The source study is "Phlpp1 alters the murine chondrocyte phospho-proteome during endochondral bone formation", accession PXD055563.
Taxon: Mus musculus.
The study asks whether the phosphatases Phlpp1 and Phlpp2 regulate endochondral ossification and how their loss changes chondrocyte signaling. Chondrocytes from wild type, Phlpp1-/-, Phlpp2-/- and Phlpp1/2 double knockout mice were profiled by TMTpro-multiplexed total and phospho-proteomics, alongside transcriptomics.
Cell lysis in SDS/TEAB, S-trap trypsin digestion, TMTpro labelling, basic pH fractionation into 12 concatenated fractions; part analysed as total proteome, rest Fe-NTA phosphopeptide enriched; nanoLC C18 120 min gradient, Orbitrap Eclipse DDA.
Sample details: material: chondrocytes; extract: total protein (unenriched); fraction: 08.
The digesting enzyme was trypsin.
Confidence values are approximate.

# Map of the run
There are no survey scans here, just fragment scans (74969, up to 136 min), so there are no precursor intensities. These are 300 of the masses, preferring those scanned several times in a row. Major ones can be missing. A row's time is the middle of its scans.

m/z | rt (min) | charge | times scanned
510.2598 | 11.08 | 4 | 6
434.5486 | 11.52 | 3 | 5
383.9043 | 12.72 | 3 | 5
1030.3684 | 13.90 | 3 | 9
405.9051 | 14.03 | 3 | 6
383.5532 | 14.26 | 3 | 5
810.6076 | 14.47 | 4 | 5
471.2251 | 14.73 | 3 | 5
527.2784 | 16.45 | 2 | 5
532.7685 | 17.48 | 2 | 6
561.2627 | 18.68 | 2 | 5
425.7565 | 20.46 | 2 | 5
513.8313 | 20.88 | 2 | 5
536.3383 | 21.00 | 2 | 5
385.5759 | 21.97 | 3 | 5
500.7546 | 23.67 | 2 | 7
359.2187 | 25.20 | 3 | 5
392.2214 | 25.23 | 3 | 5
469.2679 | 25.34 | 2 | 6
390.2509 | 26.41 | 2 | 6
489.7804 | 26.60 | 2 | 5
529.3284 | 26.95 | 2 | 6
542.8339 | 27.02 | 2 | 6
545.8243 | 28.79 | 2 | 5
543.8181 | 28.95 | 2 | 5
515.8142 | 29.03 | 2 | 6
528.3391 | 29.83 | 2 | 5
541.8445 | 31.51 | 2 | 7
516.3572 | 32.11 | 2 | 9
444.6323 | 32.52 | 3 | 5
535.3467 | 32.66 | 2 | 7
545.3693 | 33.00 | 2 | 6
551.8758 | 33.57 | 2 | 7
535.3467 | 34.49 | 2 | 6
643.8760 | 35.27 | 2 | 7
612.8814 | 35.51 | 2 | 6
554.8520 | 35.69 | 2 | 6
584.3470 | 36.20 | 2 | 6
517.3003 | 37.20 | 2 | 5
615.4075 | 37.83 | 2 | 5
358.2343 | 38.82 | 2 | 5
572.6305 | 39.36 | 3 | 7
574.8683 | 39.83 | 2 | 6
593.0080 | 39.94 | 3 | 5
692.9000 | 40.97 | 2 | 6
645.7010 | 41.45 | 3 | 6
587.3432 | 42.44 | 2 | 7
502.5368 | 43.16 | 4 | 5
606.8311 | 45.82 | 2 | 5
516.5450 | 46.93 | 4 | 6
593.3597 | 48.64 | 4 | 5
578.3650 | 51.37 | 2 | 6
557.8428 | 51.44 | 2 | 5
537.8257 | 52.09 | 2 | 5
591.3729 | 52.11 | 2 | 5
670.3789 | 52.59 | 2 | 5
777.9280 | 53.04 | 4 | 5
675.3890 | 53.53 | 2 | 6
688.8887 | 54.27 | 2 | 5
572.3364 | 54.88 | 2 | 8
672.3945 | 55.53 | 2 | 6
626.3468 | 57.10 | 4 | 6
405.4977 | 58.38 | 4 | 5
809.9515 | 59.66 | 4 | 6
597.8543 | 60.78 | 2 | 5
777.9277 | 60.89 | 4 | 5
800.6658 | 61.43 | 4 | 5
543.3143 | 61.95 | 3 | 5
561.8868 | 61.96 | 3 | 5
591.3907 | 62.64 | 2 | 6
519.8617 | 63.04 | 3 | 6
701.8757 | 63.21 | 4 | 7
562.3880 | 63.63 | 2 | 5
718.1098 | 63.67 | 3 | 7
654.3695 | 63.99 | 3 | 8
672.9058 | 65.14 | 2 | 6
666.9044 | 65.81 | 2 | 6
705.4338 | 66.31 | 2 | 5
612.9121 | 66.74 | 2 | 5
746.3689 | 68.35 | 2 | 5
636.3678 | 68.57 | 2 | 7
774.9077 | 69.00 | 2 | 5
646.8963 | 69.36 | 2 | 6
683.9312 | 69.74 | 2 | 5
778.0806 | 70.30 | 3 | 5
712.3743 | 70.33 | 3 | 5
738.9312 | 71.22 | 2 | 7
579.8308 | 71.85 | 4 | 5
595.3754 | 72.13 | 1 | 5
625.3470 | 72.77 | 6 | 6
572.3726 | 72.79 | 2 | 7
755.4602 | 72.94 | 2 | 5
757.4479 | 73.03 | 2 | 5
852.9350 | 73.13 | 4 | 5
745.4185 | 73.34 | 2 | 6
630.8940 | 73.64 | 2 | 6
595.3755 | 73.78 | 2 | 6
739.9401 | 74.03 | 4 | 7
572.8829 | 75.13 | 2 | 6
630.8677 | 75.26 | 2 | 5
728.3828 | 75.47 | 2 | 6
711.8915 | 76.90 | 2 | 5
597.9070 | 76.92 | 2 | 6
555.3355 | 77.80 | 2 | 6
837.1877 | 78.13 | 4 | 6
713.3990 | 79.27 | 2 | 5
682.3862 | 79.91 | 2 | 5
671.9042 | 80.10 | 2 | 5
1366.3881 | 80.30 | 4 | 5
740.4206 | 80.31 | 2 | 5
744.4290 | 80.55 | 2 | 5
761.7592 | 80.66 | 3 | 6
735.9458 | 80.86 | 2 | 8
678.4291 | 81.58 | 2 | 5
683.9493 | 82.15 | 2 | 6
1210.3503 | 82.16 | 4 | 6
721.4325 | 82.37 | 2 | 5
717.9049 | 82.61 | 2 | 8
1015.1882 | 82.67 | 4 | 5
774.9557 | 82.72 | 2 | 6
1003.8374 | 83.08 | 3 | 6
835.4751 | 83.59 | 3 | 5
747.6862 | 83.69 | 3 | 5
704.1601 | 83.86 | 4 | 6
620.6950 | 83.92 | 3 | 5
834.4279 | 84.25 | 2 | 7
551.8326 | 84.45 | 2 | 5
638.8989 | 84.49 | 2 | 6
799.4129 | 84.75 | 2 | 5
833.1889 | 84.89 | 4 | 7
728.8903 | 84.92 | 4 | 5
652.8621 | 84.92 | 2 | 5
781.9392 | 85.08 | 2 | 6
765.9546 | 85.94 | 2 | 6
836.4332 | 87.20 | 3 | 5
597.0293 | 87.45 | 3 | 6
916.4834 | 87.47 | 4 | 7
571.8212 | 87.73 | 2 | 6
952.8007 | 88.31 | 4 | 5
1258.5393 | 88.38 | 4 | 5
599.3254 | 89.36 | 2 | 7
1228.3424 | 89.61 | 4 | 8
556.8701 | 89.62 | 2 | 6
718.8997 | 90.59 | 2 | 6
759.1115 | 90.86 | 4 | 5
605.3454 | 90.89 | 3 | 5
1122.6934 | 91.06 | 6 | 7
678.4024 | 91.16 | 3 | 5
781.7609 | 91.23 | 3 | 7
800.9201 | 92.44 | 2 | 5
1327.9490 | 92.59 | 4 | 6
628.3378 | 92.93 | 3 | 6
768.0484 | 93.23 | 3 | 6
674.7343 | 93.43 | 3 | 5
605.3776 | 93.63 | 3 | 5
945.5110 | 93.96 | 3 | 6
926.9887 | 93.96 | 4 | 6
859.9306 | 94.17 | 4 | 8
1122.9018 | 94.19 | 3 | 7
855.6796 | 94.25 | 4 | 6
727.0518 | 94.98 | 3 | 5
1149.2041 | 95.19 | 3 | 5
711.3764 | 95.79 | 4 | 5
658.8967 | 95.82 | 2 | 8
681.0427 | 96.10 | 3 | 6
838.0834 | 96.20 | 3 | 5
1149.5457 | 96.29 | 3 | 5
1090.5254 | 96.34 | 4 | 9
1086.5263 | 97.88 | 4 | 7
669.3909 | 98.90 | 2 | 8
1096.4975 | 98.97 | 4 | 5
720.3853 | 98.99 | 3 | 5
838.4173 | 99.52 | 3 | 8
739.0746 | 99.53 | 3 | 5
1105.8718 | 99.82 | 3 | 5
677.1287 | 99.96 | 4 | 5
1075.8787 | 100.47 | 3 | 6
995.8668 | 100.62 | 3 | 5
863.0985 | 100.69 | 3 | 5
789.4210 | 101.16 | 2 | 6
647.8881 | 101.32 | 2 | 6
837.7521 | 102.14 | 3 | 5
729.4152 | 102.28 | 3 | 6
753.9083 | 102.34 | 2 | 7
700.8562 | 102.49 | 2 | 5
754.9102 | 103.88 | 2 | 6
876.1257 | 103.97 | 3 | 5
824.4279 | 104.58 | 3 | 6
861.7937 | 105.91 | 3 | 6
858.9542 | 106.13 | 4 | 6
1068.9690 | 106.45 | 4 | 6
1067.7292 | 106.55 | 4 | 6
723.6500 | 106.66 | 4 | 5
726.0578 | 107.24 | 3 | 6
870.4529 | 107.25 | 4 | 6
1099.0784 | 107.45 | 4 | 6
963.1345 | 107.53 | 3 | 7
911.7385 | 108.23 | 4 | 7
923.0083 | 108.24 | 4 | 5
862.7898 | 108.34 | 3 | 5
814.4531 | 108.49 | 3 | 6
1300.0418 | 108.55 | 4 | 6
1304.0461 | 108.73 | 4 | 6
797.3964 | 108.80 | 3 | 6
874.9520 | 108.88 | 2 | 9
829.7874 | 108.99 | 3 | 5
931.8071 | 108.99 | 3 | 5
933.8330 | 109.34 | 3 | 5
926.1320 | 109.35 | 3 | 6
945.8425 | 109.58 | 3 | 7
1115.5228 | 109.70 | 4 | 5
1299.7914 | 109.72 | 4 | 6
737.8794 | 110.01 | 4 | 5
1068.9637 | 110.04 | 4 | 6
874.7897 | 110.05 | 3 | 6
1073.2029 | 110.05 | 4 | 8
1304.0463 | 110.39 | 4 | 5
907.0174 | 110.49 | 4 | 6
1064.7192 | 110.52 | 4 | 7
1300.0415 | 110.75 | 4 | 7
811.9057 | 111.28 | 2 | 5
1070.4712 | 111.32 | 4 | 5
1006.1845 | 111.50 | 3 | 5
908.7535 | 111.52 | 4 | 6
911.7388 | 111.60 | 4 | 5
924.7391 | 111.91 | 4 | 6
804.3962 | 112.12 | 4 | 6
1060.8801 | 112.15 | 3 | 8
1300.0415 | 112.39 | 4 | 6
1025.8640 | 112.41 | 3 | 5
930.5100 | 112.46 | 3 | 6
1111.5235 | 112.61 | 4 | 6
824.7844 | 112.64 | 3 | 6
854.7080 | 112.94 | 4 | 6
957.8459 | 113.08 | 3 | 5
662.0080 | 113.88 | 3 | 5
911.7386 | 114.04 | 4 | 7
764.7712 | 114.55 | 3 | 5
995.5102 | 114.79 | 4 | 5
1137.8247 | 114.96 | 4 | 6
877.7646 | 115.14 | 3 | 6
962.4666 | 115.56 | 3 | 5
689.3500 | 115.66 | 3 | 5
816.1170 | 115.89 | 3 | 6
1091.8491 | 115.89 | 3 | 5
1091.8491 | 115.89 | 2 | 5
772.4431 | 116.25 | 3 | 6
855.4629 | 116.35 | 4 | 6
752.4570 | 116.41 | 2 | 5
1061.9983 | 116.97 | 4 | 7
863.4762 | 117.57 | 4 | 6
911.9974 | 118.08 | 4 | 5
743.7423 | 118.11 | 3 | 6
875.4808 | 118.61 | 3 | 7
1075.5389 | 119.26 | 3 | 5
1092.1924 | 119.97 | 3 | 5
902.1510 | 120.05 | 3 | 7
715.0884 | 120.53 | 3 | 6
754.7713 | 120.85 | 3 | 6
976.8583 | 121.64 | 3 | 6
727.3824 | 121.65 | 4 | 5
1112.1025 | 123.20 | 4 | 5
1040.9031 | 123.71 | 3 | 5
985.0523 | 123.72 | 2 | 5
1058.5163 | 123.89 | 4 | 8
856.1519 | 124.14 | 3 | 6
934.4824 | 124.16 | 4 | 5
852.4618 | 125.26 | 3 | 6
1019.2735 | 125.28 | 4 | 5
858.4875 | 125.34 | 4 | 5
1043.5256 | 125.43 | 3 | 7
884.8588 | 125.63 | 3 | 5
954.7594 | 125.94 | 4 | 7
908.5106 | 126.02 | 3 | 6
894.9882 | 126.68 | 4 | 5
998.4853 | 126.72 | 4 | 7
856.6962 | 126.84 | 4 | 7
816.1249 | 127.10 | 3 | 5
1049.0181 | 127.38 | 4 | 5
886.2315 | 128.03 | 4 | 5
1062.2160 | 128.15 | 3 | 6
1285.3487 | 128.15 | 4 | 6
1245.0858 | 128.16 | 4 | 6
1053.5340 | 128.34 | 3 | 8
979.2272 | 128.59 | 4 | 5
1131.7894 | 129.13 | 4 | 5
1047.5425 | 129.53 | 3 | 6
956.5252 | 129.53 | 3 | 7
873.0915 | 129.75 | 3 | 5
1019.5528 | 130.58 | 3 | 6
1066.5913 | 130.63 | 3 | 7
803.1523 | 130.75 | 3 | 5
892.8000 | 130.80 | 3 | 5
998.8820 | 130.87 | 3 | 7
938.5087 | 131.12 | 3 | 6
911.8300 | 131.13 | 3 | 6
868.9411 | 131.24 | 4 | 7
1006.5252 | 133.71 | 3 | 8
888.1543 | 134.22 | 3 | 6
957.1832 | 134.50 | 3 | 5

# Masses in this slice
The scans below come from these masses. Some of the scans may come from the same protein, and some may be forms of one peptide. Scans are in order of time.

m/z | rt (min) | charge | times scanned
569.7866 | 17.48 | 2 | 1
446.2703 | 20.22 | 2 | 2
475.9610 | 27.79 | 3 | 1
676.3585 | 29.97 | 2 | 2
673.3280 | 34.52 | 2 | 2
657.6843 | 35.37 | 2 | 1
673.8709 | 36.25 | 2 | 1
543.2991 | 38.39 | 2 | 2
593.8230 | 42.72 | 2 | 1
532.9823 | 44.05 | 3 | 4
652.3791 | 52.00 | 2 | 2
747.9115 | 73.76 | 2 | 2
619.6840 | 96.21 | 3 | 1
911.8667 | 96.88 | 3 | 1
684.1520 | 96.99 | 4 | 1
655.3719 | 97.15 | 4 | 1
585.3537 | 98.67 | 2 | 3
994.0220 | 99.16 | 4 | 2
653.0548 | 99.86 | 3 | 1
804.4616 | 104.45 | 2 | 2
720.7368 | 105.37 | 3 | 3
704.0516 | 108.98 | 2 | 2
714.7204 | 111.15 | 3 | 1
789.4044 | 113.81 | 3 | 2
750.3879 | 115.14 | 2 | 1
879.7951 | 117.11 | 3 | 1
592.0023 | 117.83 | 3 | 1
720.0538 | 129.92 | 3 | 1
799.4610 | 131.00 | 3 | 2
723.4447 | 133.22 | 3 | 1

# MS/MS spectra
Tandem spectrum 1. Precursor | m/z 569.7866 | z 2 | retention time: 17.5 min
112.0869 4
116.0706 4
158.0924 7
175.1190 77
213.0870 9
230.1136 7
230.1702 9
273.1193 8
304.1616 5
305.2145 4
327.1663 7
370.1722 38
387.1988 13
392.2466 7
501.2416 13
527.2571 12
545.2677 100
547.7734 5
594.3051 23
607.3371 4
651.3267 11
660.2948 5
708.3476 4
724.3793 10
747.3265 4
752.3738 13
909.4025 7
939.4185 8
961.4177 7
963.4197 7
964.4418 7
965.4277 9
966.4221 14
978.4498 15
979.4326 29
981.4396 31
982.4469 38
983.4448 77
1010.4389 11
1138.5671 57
Explained peaks: imm(R-NH3) 112.0869, y1-NH3+ 158.0924, y1+ 175.1190, internal-PD 213.0870, y2-NH3+ 273.1193, intact tag 305.2145, y3-NH3+ 370.1722, y3+ 387.1988, b1+ 392.2466, y5-H2O+ 527.2571, y5+ 545.2677, b3+ 594.3051, b4+ 651.3267, y6+ 660.2948, a5+ 724.3793, y7+ 747.3265, b5+ 752.3738, prec+ 1138.5671
Candidate sequences:
1. [TMTpro]-SSDGTPDR [very strong]
Protein: Transient receptor potential cation channel subfamily V member 4 (Trpv4, Q9EPK8)

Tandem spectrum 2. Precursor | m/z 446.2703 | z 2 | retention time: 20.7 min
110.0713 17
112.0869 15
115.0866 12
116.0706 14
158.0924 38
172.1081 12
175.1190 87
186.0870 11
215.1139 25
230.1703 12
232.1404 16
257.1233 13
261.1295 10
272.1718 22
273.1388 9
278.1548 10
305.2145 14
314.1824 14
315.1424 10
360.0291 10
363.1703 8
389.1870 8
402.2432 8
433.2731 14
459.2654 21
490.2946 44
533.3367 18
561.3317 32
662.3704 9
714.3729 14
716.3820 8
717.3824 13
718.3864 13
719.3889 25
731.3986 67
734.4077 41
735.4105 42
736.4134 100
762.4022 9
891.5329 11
Explained peaks: imm(R-NH3) 112.0869, y1-NH3+ 158.0924, y1+ 175.1190, internal-GGA 186.0870, intact tag 305.2145, y3-NH3+ 314.1824, y4+ 402.2432, b2+ 433.2731, y5+ 459.2654, b3+ 490.2946, a4+ 533.3367, b4+ 561.3317, prec+ 891.5329
Candidate sequences:
1. [TMTpro]-AGGAGVR [very weak]
Protein: START domain-containing protein 10 (Stard10, Q52LA1), if the peptide is right

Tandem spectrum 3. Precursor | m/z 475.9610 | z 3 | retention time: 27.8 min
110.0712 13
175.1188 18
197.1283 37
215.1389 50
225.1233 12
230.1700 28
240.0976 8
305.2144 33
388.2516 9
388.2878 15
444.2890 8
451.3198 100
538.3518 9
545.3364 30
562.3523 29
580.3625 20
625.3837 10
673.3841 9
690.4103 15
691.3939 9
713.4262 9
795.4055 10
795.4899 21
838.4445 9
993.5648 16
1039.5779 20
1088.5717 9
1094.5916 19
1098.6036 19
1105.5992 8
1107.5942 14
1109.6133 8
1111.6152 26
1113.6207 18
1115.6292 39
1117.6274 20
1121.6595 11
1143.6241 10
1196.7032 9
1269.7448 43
Explained peaks: intact tag 305.2144, y1+ 451.3198, y2+ 538.3518, b2-NH3+ 545.3364, b2+ 562.3523, y3+ 625.3837, b4-NH3+ 713.4262
Candidate sequences:
1. [TMTpro]-RTPAASSK[TMTpro] [very strong]
Protein: Lethal(2) giant larvae protein homolog 1 (Llgl1, Q80Y17)

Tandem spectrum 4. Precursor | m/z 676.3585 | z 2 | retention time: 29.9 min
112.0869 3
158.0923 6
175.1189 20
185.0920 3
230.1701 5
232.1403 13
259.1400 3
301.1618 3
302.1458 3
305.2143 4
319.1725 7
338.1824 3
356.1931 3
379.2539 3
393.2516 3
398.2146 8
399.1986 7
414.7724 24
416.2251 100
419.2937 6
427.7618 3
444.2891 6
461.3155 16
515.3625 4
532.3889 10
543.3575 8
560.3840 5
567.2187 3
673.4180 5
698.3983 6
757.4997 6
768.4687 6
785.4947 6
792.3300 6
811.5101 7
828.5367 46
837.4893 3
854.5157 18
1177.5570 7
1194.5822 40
Explained peaks: imm(R-NH3) 112.0869, y1-NH3+ 158.0923, y1+ 175.1189, internal-PS 185.0920, y2+ 232.1403, y3-H2O+ 301.1618, y3-NH3+ 302.1458, intact tag 305.2143, y3+ 319.1725, b4++ 393.2516, y4-H2O+ 398.2146, y4-NH3+ 399.1986, y4+ 416.2251, b1+ 461.3155, a2+ 532.3889, b2-NH3+ 543.3575, b2+ 560.3840, y5+ 567.2187, a4+ 757.4997, b4-NH3+ 768.4687, b4+ 785.4947, y7+ 792.3300
Candidate sequences:
1. [TMTpro]-RVPQC[Trioxidation]PSGR [strong]
Protein: Proteasomal ubiquitin receptor ADRM1 (Adrm1, Q9JKV1)

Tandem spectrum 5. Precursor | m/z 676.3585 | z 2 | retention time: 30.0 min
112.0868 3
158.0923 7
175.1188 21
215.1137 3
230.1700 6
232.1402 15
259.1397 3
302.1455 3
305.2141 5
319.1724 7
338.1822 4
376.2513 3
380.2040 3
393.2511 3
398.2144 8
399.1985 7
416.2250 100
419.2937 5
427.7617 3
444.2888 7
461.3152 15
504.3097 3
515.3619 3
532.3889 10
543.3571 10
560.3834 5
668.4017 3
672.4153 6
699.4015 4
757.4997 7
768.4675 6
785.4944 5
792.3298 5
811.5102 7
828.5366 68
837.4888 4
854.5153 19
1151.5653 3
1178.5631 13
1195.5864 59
Same precursor as scan 4 and at about the same time. The peaks in common include scan 4's b2+, b4+, b4++, y1+, y2+, y3+, y4+ and y7+.
Explained peaks: imm(R-NH3) 112.0868, y1-NH3+ 158.0923, y1+ 175.1188, y2-NH3+ 215.1137, y2+ 232.1402, y3-NH3+ 302.1455, intact tag 305.2141, y3+ 319.1724, b4++ 393.2511, y4-H2O+ 398.2144, y4-NH3+ 399.1985, y4+ 416.2250, b1+ 461.3152, a2+ 532.3889, b2-NH3+ 543.3571, b2+ 560.3834, a4+ 757.4997, b4-NH3+ 768.4675, b4+ 785.4944, y7+ 792.3298
Candidate sequences:
1. [TMTpro]-RVPQC[Trioxidation]PSGR [strong]
Protein: Proteasomal ubiquitin receptor ADRM1 (Adrm1, Q9JKV1)

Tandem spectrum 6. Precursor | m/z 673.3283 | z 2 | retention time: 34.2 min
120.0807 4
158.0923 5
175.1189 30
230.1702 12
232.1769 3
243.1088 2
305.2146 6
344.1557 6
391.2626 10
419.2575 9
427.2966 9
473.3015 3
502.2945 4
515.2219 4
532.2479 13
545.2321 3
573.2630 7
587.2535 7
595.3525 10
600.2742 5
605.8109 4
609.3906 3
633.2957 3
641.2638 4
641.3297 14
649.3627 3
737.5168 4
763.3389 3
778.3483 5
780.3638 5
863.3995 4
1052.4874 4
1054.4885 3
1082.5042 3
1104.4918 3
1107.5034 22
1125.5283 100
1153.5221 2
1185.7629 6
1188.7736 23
Explained peaks: imm(F) 120.0807, y1-NH3+ 158.0923, y1+ 175.1189, intact tag 305.2146, internal-TNQ 344.1557, a1+ 391.2626, b1+ 419.2575, b2-CH4SO+ 502.2945, y4-NH3+ 515.2219, y4+ 532.2479, y5+ 633.2957, prec-CH4SO++ 641.3297, b3-CH4SO+ 649.3627, y6-NH3+ 763.3389, y6+ 780.3638, y7-CH4SO+ 863.3995, b7-H2O+ 1153.5221
Candidate sequences:
1. [TMTpro]-NM[Oxidation]FTNQDR [very strong]
Protein: Peptidyl-prolyl cis-trans isomerase FKBP9 (Fkbp9, Q9Z247)

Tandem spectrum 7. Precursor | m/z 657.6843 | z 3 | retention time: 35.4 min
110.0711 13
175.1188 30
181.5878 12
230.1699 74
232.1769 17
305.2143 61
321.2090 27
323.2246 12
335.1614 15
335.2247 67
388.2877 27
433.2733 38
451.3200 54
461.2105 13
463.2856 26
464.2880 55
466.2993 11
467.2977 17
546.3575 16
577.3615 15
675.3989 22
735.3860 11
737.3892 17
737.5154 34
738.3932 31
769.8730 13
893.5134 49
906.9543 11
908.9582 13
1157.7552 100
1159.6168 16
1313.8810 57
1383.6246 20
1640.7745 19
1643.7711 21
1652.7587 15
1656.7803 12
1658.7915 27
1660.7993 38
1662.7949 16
Explained peaks: intact tag 305.2143, b1+ 433.2733, y1+ 451.3200, b2+ 546.3575, b3+ 675.3989, y5+ 893.5134
Candidate sequences:
1. [TMTpro]-QLESNSDGNDRK[TMTpro] [moderate]
Protein: tRNA methyltransferase 10 homolog A (Trmt10a, Q8C1Z8), if the peptide is right

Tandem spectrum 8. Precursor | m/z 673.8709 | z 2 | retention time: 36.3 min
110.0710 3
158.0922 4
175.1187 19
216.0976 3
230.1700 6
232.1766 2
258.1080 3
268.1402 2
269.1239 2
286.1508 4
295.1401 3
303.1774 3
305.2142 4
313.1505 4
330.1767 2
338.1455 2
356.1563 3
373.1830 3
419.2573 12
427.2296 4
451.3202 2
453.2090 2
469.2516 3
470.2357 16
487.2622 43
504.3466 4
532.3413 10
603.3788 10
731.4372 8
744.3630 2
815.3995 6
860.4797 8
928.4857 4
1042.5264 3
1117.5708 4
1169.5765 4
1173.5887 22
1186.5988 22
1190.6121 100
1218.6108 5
Explained peaks: y1-NH3+ 158.0922, y1+ 175.1187, internal-SQ 216.0976, internal-QE 258.1080, y2-NH3+ 286.1508, internal-PSQ-H2O 295.1401, y2+ 303.1774, intact tag 305.2142, internal-PSQ 313.1505, y3-NH3+ 373.1830, b1+ 419.2573, y4-H2O+ 469.2516, y4-NH3+ 470.2357, y4+ 487.2622, a2+ 504.3466, b2+ 532.3413, b3+ 603.3788, b4+ 731.4372, y6+ 744.3630, y7+ 815.3995, b5+ 860.4797, y8+ 928.4857
Candidate sequences:
1. [TMTpro]-NLAQEPSQR [very strong]
Protein: Lethal(2) giant larvae protein homolog 1 (Llgl1, Q80Y17)

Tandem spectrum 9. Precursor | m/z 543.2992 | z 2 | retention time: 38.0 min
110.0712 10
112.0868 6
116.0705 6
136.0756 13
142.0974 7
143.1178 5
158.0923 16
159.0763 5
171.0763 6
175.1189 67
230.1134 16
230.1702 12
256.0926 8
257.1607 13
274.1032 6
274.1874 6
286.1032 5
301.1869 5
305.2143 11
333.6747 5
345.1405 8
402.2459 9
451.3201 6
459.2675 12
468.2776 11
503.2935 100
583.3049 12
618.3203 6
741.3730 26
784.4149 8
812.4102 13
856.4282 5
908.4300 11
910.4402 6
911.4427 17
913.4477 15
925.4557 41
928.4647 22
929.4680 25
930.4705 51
Explained peaks: imm(R-NH3) 112.0868, imm(Y) 136.0756, y1-NH3+ 158.0923, internal-TG 159.0763, y1+ 175.1189, internal-TGA 230.1134, internal-DTG-H2O 256.0926, y2-NH3+ 257.1607, internal-DTG 274.1032, y2+ 274.1874, intact tag 305.2143, internal-DTGA 345.1405, y4+ 402.2459, b1+ 468.2776, y5+ 503.2935, b2+ 583.3049, y6+ 618.3203, b4+ 741.3730, a5+ 784.4149, b5+ 812.4102
Candidate sequences:
1. [TMTpro]-YDTGAVR [very strong]
Protein: E3 SUMO-protein ligase RanBP2 (Ranbp2, Q9ERU9)

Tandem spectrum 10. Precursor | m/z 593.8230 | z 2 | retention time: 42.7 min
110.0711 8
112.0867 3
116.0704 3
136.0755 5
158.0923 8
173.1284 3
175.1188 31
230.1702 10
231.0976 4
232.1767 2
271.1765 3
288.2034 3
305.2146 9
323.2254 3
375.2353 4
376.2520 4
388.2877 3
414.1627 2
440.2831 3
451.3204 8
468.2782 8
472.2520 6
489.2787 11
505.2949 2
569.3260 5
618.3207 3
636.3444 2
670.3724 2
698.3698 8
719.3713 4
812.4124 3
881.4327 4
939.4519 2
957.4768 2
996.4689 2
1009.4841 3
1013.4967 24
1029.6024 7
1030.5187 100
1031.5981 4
Explained peaks: imm(R-NH3) 112.0867, imm(Y) 136.0755, y1-NH3+ 158.0923, y1+ 175.1188, y2-NH3+ 271.1765, y2+ 288.2034, intact tag 305.2146, y3+ 375.2353, a1+ 440.2831, b1+ 468.2782, y4-NH3+ 472.2520, y4+ 489.2787, b2+ 569.3260, y5+ 618.3207, a3+ 670.3724, b3+ 698.3698, y6+ 719.3713, b4+ 812.4124, b5-H2O+ 881.4327
Candidate sequences:
1. [TMTpro]-YTENSLR [very strong]
Protein: Alpha-(1,6)-fucosyltransferase (Fut8, Q9WTS2)

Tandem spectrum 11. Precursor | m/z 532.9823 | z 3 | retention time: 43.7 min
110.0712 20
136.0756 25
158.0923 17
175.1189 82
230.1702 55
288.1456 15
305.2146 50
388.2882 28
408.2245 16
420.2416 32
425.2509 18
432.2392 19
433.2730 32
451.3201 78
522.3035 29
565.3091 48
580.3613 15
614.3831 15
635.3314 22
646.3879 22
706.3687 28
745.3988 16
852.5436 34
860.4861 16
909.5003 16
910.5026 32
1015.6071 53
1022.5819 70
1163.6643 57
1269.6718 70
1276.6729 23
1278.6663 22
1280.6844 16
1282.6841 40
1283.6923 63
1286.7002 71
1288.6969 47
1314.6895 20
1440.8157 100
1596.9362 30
Explained peaks: imm(Y) 136.0756, y1-NH3+ 158.0923, y1+ 175.1189, intact tag 305.2146, internal-PPVN 408.2245, b1+ 420.2416, y5-NH3+ 565.3091, y6+ 745.3988, b2+ 852.5436, b3+ 1015.6071, prec+ 1596.9362
Candidate sequences:
1. [TMTpro]-DK[TMTpro]YPPVNR [strong]
Protein: Protein archease (Zbtb8os, Q505B7)

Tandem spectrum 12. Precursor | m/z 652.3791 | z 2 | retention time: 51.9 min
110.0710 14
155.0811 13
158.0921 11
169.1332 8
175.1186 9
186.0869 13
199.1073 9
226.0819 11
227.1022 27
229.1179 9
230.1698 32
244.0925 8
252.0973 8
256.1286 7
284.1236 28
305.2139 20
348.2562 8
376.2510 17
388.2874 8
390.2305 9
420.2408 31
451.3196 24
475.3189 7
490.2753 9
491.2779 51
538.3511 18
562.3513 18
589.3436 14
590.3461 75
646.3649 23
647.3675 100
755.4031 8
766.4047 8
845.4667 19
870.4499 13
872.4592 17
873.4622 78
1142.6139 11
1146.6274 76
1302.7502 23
Explained peaks: intact tag 305.2139, a1+ 348.2562, b1+ 376.2510, y1+ 451.3196, y2+ 538.3511, b5+ 766.4047
Candidate sequences:
1. [TMTpro]-AFAGDSK[TMTpro] [strong]
Protein: Exosome complex component 10 (Exosc10, P56960)

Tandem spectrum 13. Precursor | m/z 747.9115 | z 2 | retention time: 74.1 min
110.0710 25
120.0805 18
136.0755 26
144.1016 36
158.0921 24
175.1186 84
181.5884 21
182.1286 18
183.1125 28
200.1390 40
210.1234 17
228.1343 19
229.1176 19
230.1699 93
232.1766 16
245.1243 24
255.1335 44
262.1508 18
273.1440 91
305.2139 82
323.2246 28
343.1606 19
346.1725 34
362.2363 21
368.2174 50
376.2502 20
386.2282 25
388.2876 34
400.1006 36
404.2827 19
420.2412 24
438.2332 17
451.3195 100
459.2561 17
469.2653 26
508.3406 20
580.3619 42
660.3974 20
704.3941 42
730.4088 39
Explained peaks: none
Candidate sequences: none found

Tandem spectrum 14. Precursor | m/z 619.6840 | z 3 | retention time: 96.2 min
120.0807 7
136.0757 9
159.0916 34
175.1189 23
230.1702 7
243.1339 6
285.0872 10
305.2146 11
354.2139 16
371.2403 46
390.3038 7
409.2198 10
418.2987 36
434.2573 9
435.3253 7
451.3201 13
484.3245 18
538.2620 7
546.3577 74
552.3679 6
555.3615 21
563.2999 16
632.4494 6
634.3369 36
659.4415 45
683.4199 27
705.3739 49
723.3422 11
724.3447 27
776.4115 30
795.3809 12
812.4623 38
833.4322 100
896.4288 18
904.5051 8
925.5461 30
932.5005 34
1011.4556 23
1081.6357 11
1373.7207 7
Explained peaks: y1+ 175.1189, internal-LE 243.1339, intact tag 305.2146, y3-NH3+ 354.2139, y3+ 371.2403, b1+ 434.2573, y4+ 484.3245, y5+ 555.3615, b2+ 563.2999, b3+ 634.3369, y6+ 683.4199, b4+ 705.3739, b5+ 776.4115, y7+ 812.4623, b6+ 833.4322, a7+ 904.5051, y8+ 925.5461, b7+ 932.5005, y10+ 1081.6357, b11+ 1373.7207
Candidate sequences:
1. [TMTpro]-EEAAAGVLEQAIPVR [very strong]
Protein: Exosome complex component 10 (Exosc10, P56960)
Probable co-eluting peptide: [TMTpro]-LQIWDTAGQESFR [z=3] - y3+ 409.2198, y4+ 538.2620, b2+ 546.3577, b3+ 659.4415, y6+ 723.3422

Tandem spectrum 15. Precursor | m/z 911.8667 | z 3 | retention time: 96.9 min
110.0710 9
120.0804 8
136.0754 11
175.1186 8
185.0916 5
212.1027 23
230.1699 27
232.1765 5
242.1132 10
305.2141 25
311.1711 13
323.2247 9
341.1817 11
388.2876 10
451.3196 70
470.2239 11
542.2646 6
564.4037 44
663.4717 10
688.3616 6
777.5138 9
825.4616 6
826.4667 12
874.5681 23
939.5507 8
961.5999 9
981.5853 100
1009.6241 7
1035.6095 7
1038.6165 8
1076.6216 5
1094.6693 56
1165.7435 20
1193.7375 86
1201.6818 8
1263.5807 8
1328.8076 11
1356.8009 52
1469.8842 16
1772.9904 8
Explained peaks: imm(Y) 136.0754, internal-SP 185.0916, internal-PN 212.1027, intact tag 305.2141, internal-PNV 311.1711, y1+ 451.3196, y2+ 564.4037, y3+ 663.4717, y4+ 777.5138, y5+ 874.5681, y6+ 961.5999, b3+ 981.5853, y7+ 1076.6216, b4+ 1094.6693, a5+ 1165.7435, b5+ 1193.7375, a6+ 1328.8076, b6+ 1356.8009, b7+ 1469.8842, b10+ 1772.9904
Candidate sequences:
1. [TMTpro]-K[TMTpro]EDLVYLTSDSPNVLK[TMTpro] [very strong]
Protein: tRNA methyltransferase 10 homolog A (Trmt10a, Q8C1Z8)

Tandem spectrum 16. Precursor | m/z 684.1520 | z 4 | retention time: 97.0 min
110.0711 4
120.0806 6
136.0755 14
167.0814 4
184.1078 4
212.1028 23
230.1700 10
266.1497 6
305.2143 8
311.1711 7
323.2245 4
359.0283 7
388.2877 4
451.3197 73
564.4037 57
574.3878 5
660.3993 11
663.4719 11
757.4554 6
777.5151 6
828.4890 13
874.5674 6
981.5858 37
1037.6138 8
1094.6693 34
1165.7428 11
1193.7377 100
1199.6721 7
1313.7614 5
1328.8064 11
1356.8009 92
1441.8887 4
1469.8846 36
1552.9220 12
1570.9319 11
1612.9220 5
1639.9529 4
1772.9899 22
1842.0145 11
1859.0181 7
Same neutral mass as scan 15, in a different charge state and at about the same time. The peaks in common include scan 15's b6+, b7+, b10+, y1+, y2+, y3+, y4+ and y5+.
Explained peaks: imm(Y) 136.0755, internal-PN-CO 184.1078, internal-PN 212.1028, intact tag 305.2143, internal-PNV 311.1711, y1+ 451.3197, y2+ 564.4037, y3+ 663.4719, y4+ 777.5151, y5+ 874.5674, b3+ 981.5858, b4+ 1094.6693, a5+ 1165.7428, b5+ 1193.7377, a6+ 1328.8064, b6+ 1356.8009, a7+ 1441.8887, b7+ 1469.8846, b8-H2O+ 1552.9220, b8+ 1570.9319, b10+ 1772.9899, b11-H2O+ 1842.0145
Candidate sequences:
1. [TMTpro]-K[TMTpro]EDLVYLTSDSPNVLK[TMTpro] [very strong]
Protein: tRNA methyltransferase 10 homolog A (Trmt10a, Q8C1Z8)

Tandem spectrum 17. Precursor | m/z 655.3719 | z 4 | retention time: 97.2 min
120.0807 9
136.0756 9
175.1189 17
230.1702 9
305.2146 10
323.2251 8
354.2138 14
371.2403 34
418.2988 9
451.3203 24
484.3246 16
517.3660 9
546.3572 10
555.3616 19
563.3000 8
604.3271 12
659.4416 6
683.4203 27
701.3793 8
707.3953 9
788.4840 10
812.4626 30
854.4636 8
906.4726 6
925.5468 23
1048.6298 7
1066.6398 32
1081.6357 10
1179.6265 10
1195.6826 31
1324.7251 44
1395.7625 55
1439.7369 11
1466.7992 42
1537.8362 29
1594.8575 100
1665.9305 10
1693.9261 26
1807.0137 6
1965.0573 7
Relative to scan 14, this peptide measures about 761.43 Da heavier. The peaks in common include scan 14's y1+, y3+, y4+, y5+, y6+, y7+, y8+ and y10+. Moved by the same mass: scan 14's b1+ to 1195.6826 (b5+ here), b3+ to 1395.7625 (b7+ here), b4+ to 1466.7992 (b8+ here), b5+ to 1537.8362 (b9+ here), b6+ to 1594.8575 (b10+ here).
Explained peaks: y1+ 175.1189, intact tag 305.2146, y3-NH3+ 354.2138, y3+ 371.2403, y4+ 484.3246, y5+ 555.3616, b2+ 563.3000, y6+ 683.4203, y7+ 812.4626, y8+ 925.5468, b4-H2O+ 1048.6298, b4+ 1066.6398, y10+ 1081.6357, b5+ 1195.6826, b6+ 1324.7251, b7+ 1395.7625, b8+ 1466.7992, b9+ 1537.8362, b10+ 1594.8575, a11+ 1665.9305, b11+ 1693.9261, b12+ 1807.0137
Candidate sequences:
1. [TMTpro]-EEAK[TMTpro]EEAAAGVLEQAIPVR [very strong]
Protein: Exosome complex component 10 (Exosc10, P56960)

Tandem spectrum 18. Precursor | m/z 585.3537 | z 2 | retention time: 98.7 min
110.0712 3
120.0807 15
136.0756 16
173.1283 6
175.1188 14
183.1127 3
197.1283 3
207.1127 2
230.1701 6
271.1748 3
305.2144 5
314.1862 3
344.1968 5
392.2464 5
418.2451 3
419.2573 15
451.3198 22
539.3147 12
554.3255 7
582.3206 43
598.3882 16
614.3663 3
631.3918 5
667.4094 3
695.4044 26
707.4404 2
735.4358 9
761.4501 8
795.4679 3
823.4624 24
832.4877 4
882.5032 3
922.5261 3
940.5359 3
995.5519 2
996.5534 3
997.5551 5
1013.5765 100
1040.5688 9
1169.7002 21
Explained peaks: imm(F) 120.0807, y1+ 175.1188, y2-NH3+ 271.1748, intact tag 305.2144, b1+ 392.2464, y3-NH3+ 418.2451, b2+ 539.3147, y5-NH3+ 614.3663, y5+ 631.3918, a4+ 707.4404, b4+ 735.4358, b5+ 882.5032, prec+ 1169.7002
Candidate sequences:
1. [TMTpro]-SFPVFLR [very strong]
Protein: Transient receptor potential cation channel subfamily V member 4 (Trpv4, Q9EPK8)

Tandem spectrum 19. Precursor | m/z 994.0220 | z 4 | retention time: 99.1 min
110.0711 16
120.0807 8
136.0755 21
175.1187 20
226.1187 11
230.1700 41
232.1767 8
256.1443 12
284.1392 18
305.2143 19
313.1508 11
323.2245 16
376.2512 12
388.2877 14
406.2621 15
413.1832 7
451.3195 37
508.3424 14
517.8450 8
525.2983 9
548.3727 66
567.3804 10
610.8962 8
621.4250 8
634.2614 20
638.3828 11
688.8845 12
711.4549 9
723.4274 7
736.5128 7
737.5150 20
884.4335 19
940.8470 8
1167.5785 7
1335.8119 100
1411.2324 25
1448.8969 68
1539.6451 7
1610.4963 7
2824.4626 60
Explained peaks: imm(F) 120.0807, internal-PQ 226.1187, internal-PW-CO 256.1443, internal-PW 284.1392, intact tag 305.2143, internal-SPQ 313.1508, internal-PWE 413.1832, y1+ 451.3195, b4++ 517.8450, y2+ 548.3727, b5++ 567.3804, b6++ 610.8962, b1+ 737.5150, y9+ 1167.5785, b7+ 1335.8119, b8+ 1448.8969
Candidate sequences:
1. [TMTpro]-K[TMTpro]PSLVSDLPWEGASPQSPSFSGSEDSGSPK[TMTpro] [strong]
Protein: Beta-2-syntrophin (Sntb2, Q61235)

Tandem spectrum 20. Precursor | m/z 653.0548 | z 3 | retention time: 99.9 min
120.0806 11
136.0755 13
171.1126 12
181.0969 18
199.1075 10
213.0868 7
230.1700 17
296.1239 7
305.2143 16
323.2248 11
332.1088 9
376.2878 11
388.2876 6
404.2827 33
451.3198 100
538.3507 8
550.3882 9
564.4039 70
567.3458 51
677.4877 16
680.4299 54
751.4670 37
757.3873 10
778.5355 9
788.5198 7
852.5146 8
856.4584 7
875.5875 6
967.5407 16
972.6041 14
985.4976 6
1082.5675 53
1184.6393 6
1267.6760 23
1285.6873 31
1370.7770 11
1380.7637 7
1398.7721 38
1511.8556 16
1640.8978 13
Explained peaks: imm(Y) 136.0755, internal-PT-CO 171.1126, internal-PT-H2O 181.0969, internal-PT 199.1075, internal-DP 213.0868, intact tag 305.2143, internal-TDD 332.1088, a1+ 376.2878, b1+ 404.2827, y1+ 451.3198, y2+ 564.4039, b2+ 567.3458, y3+ 677.4877, b3+ 680.4299, b4+ 751.4670, y4+ 778.5355, b5+ 852.5146, y5+ 875.5875, b6+ 967.5407, y6-H2O+ 972.6041, b7+ 1082.5675
Candidate sequences:
1. [TMTpro]-VYLATDDPTLLK[TMTpro] [very strong]
Protein: Alpha-(1,6)-fucosyltransferase (Fut8, Q9WTS2)

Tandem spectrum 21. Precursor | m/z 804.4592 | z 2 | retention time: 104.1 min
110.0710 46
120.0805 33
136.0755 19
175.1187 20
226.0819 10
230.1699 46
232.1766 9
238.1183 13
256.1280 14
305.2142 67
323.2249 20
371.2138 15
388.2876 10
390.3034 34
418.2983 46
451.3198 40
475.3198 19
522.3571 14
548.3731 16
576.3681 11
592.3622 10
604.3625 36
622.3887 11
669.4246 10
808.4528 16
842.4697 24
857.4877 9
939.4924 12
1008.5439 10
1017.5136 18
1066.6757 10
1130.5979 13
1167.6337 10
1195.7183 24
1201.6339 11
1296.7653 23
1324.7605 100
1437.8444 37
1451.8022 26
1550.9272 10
Explained peaks: imm(F) 120.0805, intact tag 305.2142, a1+ 390.3034, b1+ 418.2983, y1+ 451.3198, b2+ 475.3198, y2+ 522.3571, b3+ 622.3887, y3+ 669.4246, b5+ 808.4528, y5+ 857.4877, b6+ 939.4924
Candidate sequences:
1. [TMTpro]-IGFEGMFAK[TMTpro] [very strong]
Protein: E3 SUMO-protein ligase RanBP2 (Ranbp2, Q9ERU9)

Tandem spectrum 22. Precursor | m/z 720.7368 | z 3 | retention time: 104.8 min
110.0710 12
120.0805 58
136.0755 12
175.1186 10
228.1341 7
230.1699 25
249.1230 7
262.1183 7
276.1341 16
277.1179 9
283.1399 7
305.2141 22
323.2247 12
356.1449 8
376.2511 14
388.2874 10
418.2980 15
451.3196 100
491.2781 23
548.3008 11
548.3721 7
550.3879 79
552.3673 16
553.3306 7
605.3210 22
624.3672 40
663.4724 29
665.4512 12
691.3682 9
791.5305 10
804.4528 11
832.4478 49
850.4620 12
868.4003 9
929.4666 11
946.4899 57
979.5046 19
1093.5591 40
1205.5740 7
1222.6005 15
Explained peaks: imm(F) 120.0805, internal-NL 228.1341, internal-FE-CO 249.1230, internal-NF 262.1183, internal-FQ 276.1341, internal-FE 277.1179, intact tag 305.2141, b1+ 376.2511, y1+ 451.3196, b2+ 491.2781, b3+ 548.3008, y2+ 550.3879, b4+ 605.3210, y3+ 663.4724, y4+ 791.5305, a6+ 804.4528, b6+ 832.4478, b7-NH3+ 929.4666, b7+ 946.4899, b8+ 1093.5591, b9-NH3+ 1205.5740, b9+ 1222.6005
Candidate sequences:
1. [TMTpro]-ADGGNLNFEFQIVK[TMTpro] [very strong]
Protein: E3 SUMO-protein ligase RanBP2 (Ranbp2, Q9ERU9)

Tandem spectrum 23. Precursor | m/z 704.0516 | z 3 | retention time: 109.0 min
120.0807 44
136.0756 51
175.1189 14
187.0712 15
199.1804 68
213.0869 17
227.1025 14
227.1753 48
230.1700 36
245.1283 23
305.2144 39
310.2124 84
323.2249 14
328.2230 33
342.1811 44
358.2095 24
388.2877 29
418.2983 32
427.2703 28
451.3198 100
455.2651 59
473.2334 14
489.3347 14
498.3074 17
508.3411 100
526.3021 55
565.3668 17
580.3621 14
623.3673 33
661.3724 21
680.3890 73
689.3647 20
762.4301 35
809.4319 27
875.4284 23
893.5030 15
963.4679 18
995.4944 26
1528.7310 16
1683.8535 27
Explained peaks: imm(F) 120.0807, imm(Y) 136.0756, internal-GE 187.0712, a2+ 199.1804, b2+ 227.1753, internal-PF 245.1283, intact tag 305.2144, b3-H2O+ 310.2124, b3+ 328.2230, internal-PPF 342.1811, internal-PFL 358.2095, y1+ 451.3198, internal-PPFL 455.2651, y2+ 508.3411, internal-PPFLA 526.3021, y3+ 623.3673, y4+ 680.3890, internal-PPFLAY 689.3647, y5+ 809.4319, y7+ 995.4944, y13+ 1683.8535
Candidate sequences:
1. IITVPPFLAYGEEGDGK[TMTpro] [very strong]
Protein: Peptidyl-prolyl cis-trans isomerase FKBP9 (Fkbp9, Q9Z247)

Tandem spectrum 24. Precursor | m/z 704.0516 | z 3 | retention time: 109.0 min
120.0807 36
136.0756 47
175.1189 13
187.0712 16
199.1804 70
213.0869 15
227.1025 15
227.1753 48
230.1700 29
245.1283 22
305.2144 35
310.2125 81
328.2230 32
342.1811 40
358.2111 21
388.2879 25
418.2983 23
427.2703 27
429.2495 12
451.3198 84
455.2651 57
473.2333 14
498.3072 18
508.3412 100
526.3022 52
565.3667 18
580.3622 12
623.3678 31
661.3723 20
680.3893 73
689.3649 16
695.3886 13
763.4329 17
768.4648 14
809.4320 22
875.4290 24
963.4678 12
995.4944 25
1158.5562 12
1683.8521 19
Same precursor as scan 23 and at about the same time. Shared peaks include scan 23's b3+, y1+, y2+, y3+, y4+, y5+, y7+ and y13+.
Explained peaks: imm(F) 120.0807, imm(Y) 136.0756, internal-GE 187.0712, a2+ 199.1804, b2+ 227.1753, internal-PF 245.1283, intact tag 305.2144, b3-H2O+ 310.2125, b3+ 328.2230, internal-PPF 342.1811, internal-PFL 358.2111, internal-PFLA 429.2495, y1+ 451.3198, internal-PPFL 455.2651, y2+ 508.3412, internal-PPFLA 526.3022, y3+ 623.3678, y4+ 680.3893, internal-PPFLAY 689.3649, b7+ 768.4648, y5+ 809.4320, y7+ 995.4944, y8+ 1158.5562, y13+ 1683.8521
Candidate sequences:
1. IITVPPFLAYGEEGDGK[TMTpro] [very strong]
Protein: Peptidyl-prolyl cis-trans isomerase FKBP9 (Fkbp9, Q9Z247)

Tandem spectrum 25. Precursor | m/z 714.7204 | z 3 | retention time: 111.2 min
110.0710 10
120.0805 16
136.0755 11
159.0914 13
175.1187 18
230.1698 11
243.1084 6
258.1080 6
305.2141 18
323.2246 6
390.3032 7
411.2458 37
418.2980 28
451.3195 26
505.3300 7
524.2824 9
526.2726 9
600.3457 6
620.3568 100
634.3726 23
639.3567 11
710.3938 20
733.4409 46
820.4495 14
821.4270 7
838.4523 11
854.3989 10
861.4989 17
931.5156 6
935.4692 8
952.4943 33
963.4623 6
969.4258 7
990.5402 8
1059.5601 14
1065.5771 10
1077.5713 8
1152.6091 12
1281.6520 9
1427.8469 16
Explained peaks: imm(H) 110.0710, y1+ 175.1187, internal-NQ 243.1084, internal-QE 258.1080, intact tag 305.2141, a1+ 390.3032, y3+ 411.2458, b1+ 418.2980, b2+ 505.3300, y9-H2O++ 524.2824, y4+ 526.2726, b3+ 620.3568, y5+ 639.3567, y6+ 710.3938, b4+ 733.4409, y7-H2O+ 820.4495, y7-NH3+ 821.4270, y7+ 838.4523, b5+ 861.4989, y8-NH3+ 935.4692, y8+ 952.4943, b6+ 990.5402, b7-H2O+ 1059.5601, y9+ 1065.5771, b7+ 1077.5713, y10+ 1152.6091, y11+ 1281.6520
Candidate sequences:
1. [TMTpro]-LSDLQESINQALDHVR [very strong]
Protein: Laminin subunit alpha-4 (Lama4, P97927)

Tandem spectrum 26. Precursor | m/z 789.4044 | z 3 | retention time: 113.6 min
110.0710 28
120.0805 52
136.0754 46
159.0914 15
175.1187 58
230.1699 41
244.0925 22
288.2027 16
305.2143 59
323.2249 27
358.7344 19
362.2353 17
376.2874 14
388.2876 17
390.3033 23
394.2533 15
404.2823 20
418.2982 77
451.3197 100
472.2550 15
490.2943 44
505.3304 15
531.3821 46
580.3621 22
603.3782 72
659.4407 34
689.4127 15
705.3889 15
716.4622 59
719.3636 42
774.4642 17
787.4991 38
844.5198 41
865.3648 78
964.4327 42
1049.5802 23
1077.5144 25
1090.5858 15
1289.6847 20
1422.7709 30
Explained peaks: y1+ 175.1187, intact tag 305.2143, b1+ 362.2353, b2+ 490.2943, b3+ 603.3782, b4+ 716.4622, b5+ 787.4991, b6+ 844.5198, y7+ 865.3648, y8+ 964.4327, y9+ 1077.5144, b8+ 1090.5858, b10+ 1289.6847
Candidate sequences:
1. [TMTpro]-GQLIAGMDQALVGMC[Carbamidomethyl]VNER [very strong]
Protein: Peptidyl-prolyl cis-trans isomerase FKBP9 (Fkbp9, Q9Z247)

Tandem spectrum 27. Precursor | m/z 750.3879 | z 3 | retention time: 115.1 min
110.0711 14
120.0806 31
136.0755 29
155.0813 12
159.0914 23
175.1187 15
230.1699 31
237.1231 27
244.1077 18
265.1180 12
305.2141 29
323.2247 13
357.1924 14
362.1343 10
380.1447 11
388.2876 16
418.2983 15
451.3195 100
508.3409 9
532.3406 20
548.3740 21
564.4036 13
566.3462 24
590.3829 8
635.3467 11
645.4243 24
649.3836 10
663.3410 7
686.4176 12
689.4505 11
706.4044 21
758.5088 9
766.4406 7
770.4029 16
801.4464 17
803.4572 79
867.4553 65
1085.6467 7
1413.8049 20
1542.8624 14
Explained peaks: imm(Y) 136.0755, internal-PG 155.0813, imm(W) 159.0914, a2+ 237.1231, internal-GW 244.1077, b2+ 265.1180, intact tag 305.2141, y3++ 357.1924, b3-H2O+ 362.1343, b3+ 380.1447, y1+ 451.3195, y2+ 566.3462, y3-CH4SO+ 649.3836, y4-CH4SO+ 706.4044, y4+ 770.4029, y12++ 803.4572, y5+ 867.4553
Candidate sequences:
1. TYDTYVGIGWLIPGM[Oxidation]DK[TMTpro] [strong]
Protein: Peptidyl-prolyl cis-trans isomerase FKBP9 (Fkbp9, Q9Z247)

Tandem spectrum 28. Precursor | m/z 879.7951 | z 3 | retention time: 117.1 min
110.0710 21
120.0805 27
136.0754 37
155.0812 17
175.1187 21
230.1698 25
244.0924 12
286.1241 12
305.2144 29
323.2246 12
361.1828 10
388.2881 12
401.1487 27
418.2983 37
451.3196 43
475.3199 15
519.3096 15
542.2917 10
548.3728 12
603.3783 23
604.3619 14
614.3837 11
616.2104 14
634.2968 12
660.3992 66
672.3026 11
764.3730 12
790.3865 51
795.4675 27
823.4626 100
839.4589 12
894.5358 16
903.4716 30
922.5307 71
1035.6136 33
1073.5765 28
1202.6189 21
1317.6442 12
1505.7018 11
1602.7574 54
Explained peaks: imm(Y) 136.0754, internal-PG 155.0812, y1+ 175.1187, internal-PGM 286.1241, intact tag 305.2144, y3+ 361.1828, internal-PGMD 401.1487, b1+ 418.2983, b2+ 475.3199, b3+ 603.3783, y5+ 634.2968, b4+ 660.3992, y7+ 790.3865, a5+ 795.4675, b5+ 823.4626, a6+ 894.5358, y8+ 903.4716, b6+ 922.5307, b7+ 1035.6136, y10+ 1073.5765, y11+ 1202.6189, y12+ 1317.6442, y14+ 1505.7018, y15+ 1602.7574
Candidate sequences:
1. [TMTpro]-IGQGYVIPGMDEGLLGVC[Carbamidomethyl]IGER [very strong]
Protein: Peptidyl-prolyl cis-trans isomerase FKBP9 (Fkbp9, Q9Z247)

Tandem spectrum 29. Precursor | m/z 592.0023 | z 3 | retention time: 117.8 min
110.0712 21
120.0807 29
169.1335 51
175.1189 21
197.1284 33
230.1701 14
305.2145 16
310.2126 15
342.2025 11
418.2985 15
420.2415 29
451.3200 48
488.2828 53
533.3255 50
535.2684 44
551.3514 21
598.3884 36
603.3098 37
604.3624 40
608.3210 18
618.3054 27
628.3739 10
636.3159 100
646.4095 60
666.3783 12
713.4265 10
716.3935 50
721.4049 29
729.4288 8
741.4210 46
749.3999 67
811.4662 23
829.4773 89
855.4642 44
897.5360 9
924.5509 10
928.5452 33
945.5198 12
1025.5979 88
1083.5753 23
Explained peaks: internal-PV-CO 169.1335, y1+ 175.1189, internal-PV 197.1284, intact tag 305.2145, internal-IPV 310.2126, internal-LLD 342.2025, b1+ 420.2415, y4+ 488.2828, b2+ 535.2684, y5+ 603.3098, a3+ 608.3210, b3-H2O+ 618.3054, b3+ 636.3159, y6+ 716.3935, a4+ 721.4049, b4+ 749.3999, y7-H2O+ 811.4662, y7+ 829.4773, y8+ 928.5452, b6+ 945.5198, y9+ 1025.5979
Candidate sequences:
1. [TMTpro]-N[Deamidated]DTIPVLLDIAER [very strong]
Protein: Transient receptor potential cation channel subfamily V member 4 (Trpv4, Q9EPK8)

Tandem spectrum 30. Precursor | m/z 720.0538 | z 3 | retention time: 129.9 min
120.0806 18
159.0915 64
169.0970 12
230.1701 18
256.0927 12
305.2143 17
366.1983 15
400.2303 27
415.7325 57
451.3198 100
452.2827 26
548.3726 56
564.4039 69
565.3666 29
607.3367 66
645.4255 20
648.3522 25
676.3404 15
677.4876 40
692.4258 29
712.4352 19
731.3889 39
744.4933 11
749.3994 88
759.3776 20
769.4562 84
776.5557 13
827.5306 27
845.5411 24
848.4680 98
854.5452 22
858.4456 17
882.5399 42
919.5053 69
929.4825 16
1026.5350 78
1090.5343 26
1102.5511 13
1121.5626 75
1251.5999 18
Explained peaks: imm(F) 120.0806, imm(W) 159.0915, intact tag 305.2143, y3+ 400.2303, b1+ 452.2827, b2+ 565.3666, y5+ 676.3404, b3+ 712.4352, y6-CH4SO+ 759.3776, b4+ 769.4562, a5+ 854.5452, y7-CH4SO+ 858.4456, b5+ 882.5399, y8-CH4SO+ 929.4825, y9-CH4SO+ 1026.5350, y9+ 1090.5343
Candidate sequences:
1. [TMTpro]-FLFGIWPAVM[Oxidation]FEPQR [very strong]
Protein: Alkaline ceramidase 3 (Acer3, Q9D099)
Probable co-eluting peptide: [TMTpro]-DLDTVASDMMVLLK[TMTpro] [z=3] - y1+ 451.3198, y2+ 564.4039, b3+ 648.3522, y3+ 677.4876, b4+ 749.3994, y4+ 776.5557, b5+ 848.4680, b6+ 919.5053, b8+ 1121.5626

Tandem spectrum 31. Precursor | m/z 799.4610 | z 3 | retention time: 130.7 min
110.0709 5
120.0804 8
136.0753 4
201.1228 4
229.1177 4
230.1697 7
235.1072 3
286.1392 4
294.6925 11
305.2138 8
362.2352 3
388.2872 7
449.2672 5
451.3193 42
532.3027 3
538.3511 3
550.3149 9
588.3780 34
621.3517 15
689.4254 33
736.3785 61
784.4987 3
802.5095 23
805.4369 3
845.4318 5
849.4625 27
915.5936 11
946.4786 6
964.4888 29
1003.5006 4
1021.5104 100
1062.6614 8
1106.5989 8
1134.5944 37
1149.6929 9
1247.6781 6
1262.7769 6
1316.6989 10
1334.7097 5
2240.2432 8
Explained peaks: imm(H) 110.0709, imm(F) 120.0804, internal-LS 201.1228, internal-DL 229.1177, internal-SF 235.1072, internal-LDG 286.1392, y2++ 294.6925, intact tag 305.2138, b1+ 362.2352, b2+ 449.2672, y1+ 451.3193, b3-H2O+ 532.3027, b3+ 550.3149, y2+ 588.3780, b4+ 621.3517, y3+ 689.4254, b5+ 736.3785, y4-H2O+ 784.4987, y4+ 802.5095, b6+ 849.4625, y5+ 915.5936, b7-H2O+ 946.4786, b7+ 964.4888, b8-H2O+ 1003.5006, b8+ 1021.5104, y6+ 1062.6614, a9+ 1106.5989, b9+ 1134.5944, y7+ 1149.6929, b10+ 1247.6781, y8+ 1262.7769, b11-H2O+ 1316.6989, b11+ 1334.7097
Candidate sequences:
1. [TMTpro]-GSTADLDGLLSFLLTHK[TMTpro] [very strong]
Protein: Transient receptor potential cation channel subfamily V member 4 (Trpv4, Q9EPK8)

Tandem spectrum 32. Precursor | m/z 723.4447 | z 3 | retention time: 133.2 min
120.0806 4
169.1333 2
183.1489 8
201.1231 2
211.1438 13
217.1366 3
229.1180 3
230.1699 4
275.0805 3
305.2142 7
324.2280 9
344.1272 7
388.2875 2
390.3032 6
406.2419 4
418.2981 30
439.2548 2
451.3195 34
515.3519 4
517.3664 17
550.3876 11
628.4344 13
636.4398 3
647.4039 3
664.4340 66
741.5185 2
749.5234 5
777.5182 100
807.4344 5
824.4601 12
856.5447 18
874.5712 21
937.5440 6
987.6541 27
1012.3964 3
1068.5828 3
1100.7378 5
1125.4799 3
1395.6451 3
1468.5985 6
Explained peaks: imm(F) 120.0806, internal-IP-CO 183.1489, internal-IP 211.1438, internal-C[Carbamidomethyl]N 275.0805, intact tag 305.2142, internal-IPL 324.2280, a1+ 390.3032, b1+ 418.2981, y1+ 451.3195, b2+ 517.3664, y2+ 550.3876, a3+ 636.4398, y3-NH3+ 647.4039, b3+ 664.4340, a4+ 749.5234, b4+ 777.5182, y4-NH3+ 807.4344, y4+ 824.4601, b5+ 874.5712, y5+ 937.5440, b6+ 987.6541, y6+ 1068.5828, b7+ 1100.7378
Candidate sequences:
1. [TMTpro]-IVFIPLLMLC[Carbamidomethyl]NVK[TMTpro] [very strong]
Protein: Equilibrative nucleoside transporter 1 (Slc29a1, Q9JIM1)

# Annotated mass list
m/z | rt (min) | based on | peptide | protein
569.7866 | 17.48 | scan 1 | [TMTpro]-SSDGTPDR | Trpv4
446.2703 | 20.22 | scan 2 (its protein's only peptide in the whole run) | [TMTpro]-AGGAGVR (only a guess) | Stard10, if the peptide is right (rests on one peptide)
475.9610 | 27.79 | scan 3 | [TMTpro]-RTPAASSK[TMTpro] | Llgl1
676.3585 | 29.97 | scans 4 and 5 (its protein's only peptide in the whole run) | [TMTpro]-RVPQC[Trioxidation]PSGR | Adrm1 (rests on one peptide)
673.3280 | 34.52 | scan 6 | [TMTpro]-NM[Oxidation]FTNQDR | Fkbp9
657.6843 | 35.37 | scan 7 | [TMTpro]-QLESNSDGNDRK[TMTpro] (uncertain) | Trmt10a, if the peptide is right
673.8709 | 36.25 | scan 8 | [TMTpro]-NLAQEPSQR | Llgl1
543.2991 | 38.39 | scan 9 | [TMTpro]-YDTGAVR | Ranbp2
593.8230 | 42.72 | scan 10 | [TMTpro]-YTENSLR | Fut8
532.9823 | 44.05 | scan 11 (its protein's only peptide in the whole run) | [TMTpro]-DK[TMTpro]YPPVNR | Zbtb8os (rests on one peptide)
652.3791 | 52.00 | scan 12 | [TMTpro]-AFAGDSK[TMTpro] | Exosc10
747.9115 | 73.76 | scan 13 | unlabelled | -
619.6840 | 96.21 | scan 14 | [TMTpro]-EEAAAGVLEQAIPVR | Exosc10
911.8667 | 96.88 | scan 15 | [TMTpro]-K[TMTpro]EDLVYLTSDSPNVLK[TMTpro] | Trmt10a
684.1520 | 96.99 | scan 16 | [TMTpro]-K[TMTpro]EDLVYLTSDSPNVLK[TMTpro] | Trmt10a
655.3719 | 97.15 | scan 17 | [TMTpro]-EEAK[TMTpro]EEAAAGVLEQAIPVR | Exosc10
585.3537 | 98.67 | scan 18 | [TMTpro]-SFPVFLR | Trpv4
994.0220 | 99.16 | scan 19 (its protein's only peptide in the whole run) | [TMTpro]-K[TMTpro]PSLVSDLPWEGASPQSPSFSGSEDSGSPK[TMTpro] | Sntb2 (rests on one peptide)
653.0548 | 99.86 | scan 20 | [TMTpro]-VYLATDDPTLLK[TMTpro] | Fut8
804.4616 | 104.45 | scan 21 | [TMTpro]-IGFEGMFAK[TMTpro] | Ranbp2
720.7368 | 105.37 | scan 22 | [TMTpro]-ADGGNLNFEFQIVK[TMTpro] | Ranbp2
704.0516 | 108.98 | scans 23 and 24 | IITVPPFLAYGEEGDGK[TMTpro] | Fkbp9
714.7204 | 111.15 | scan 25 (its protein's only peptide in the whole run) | [TMTpro]-LSDLQESINQALDHVR | Lama4 (rests on one peptide)
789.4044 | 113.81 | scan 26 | [TMTpro]-GQLIAGMDQALVGMC[Carbamidomethyl]VNER | Fkbp9
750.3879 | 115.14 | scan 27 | TYDTYVGIGWLIPGM[Oxidation]DK[TMTpro] | Fkbp9
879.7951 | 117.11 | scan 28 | [TMTpro]-IGQGYVIPGMDEGLLGVC[Carbamidomethyl]IGER | Fkbp9
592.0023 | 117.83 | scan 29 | [TMTpro]-N[Deamidated]DTIPVLLDIAER | Trpv4
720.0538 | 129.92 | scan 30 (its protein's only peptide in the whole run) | [TMTpro]-FLFGIWPAVM[Oxidation]FEPQR | Acer3 (rests on one peptide)
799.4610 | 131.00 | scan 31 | [TMTpro]-GSTADLDGLLSFLLTHK[TMTpro] | Trpv4
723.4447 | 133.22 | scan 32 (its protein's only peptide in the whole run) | [TMTpro]-IVFIPLLMLC[Carbamidomethyl]NVK[TMTpro] | Slc29a1 (rests on one peptide)

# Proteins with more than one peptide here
- Scans 1, 18, 29 and 31: 4 peptides of Transient receptor potential cation channel subfamily V member 4 (Trpv4, Q9EPK8). These scans cover residues 161-177, 207-219, 747-753 and 767-774 of its 871 residues.
- Scans 3 and 8: 2 peptides of Lethal(2) giant larvae protein homolog 1 (Llgl1, Q80Y17). These scans cover residues 436-444 and 676-683 of its 1036 residues.
- Scans 6, 23, 24, 26, 27 and 28: 5 peptides of Peptidyl-prolyl cis-trans isomerase FKBP9 (Fkbp9, Q9Z247). These scans cover residues 88-106, 192-208, 220-236, 309-330 and 540-547 of its 570 residues.
- Scans 9, 21 and 22: 3 peptides of E3 SUMO-protein ligase RanBP2 (Ranbp2, Q9ERU9). These scans cover residues 422-428, 1331-1344 and 1549-1557 of its 3053 residues.
- Scans 10 and 20: 2 peptides of Alpha-(1,6)-fucosyltransferase (Fut8, Q9WTS2). These scans cover residues 404-415 and 442-448 of its 575 residues.
- Scans 12, 14 and 17: 3 peptides of Exosome complex component 10 (Exosc10, P56960). These scans cover residues 752-770 and 829-835 of its 887 residues.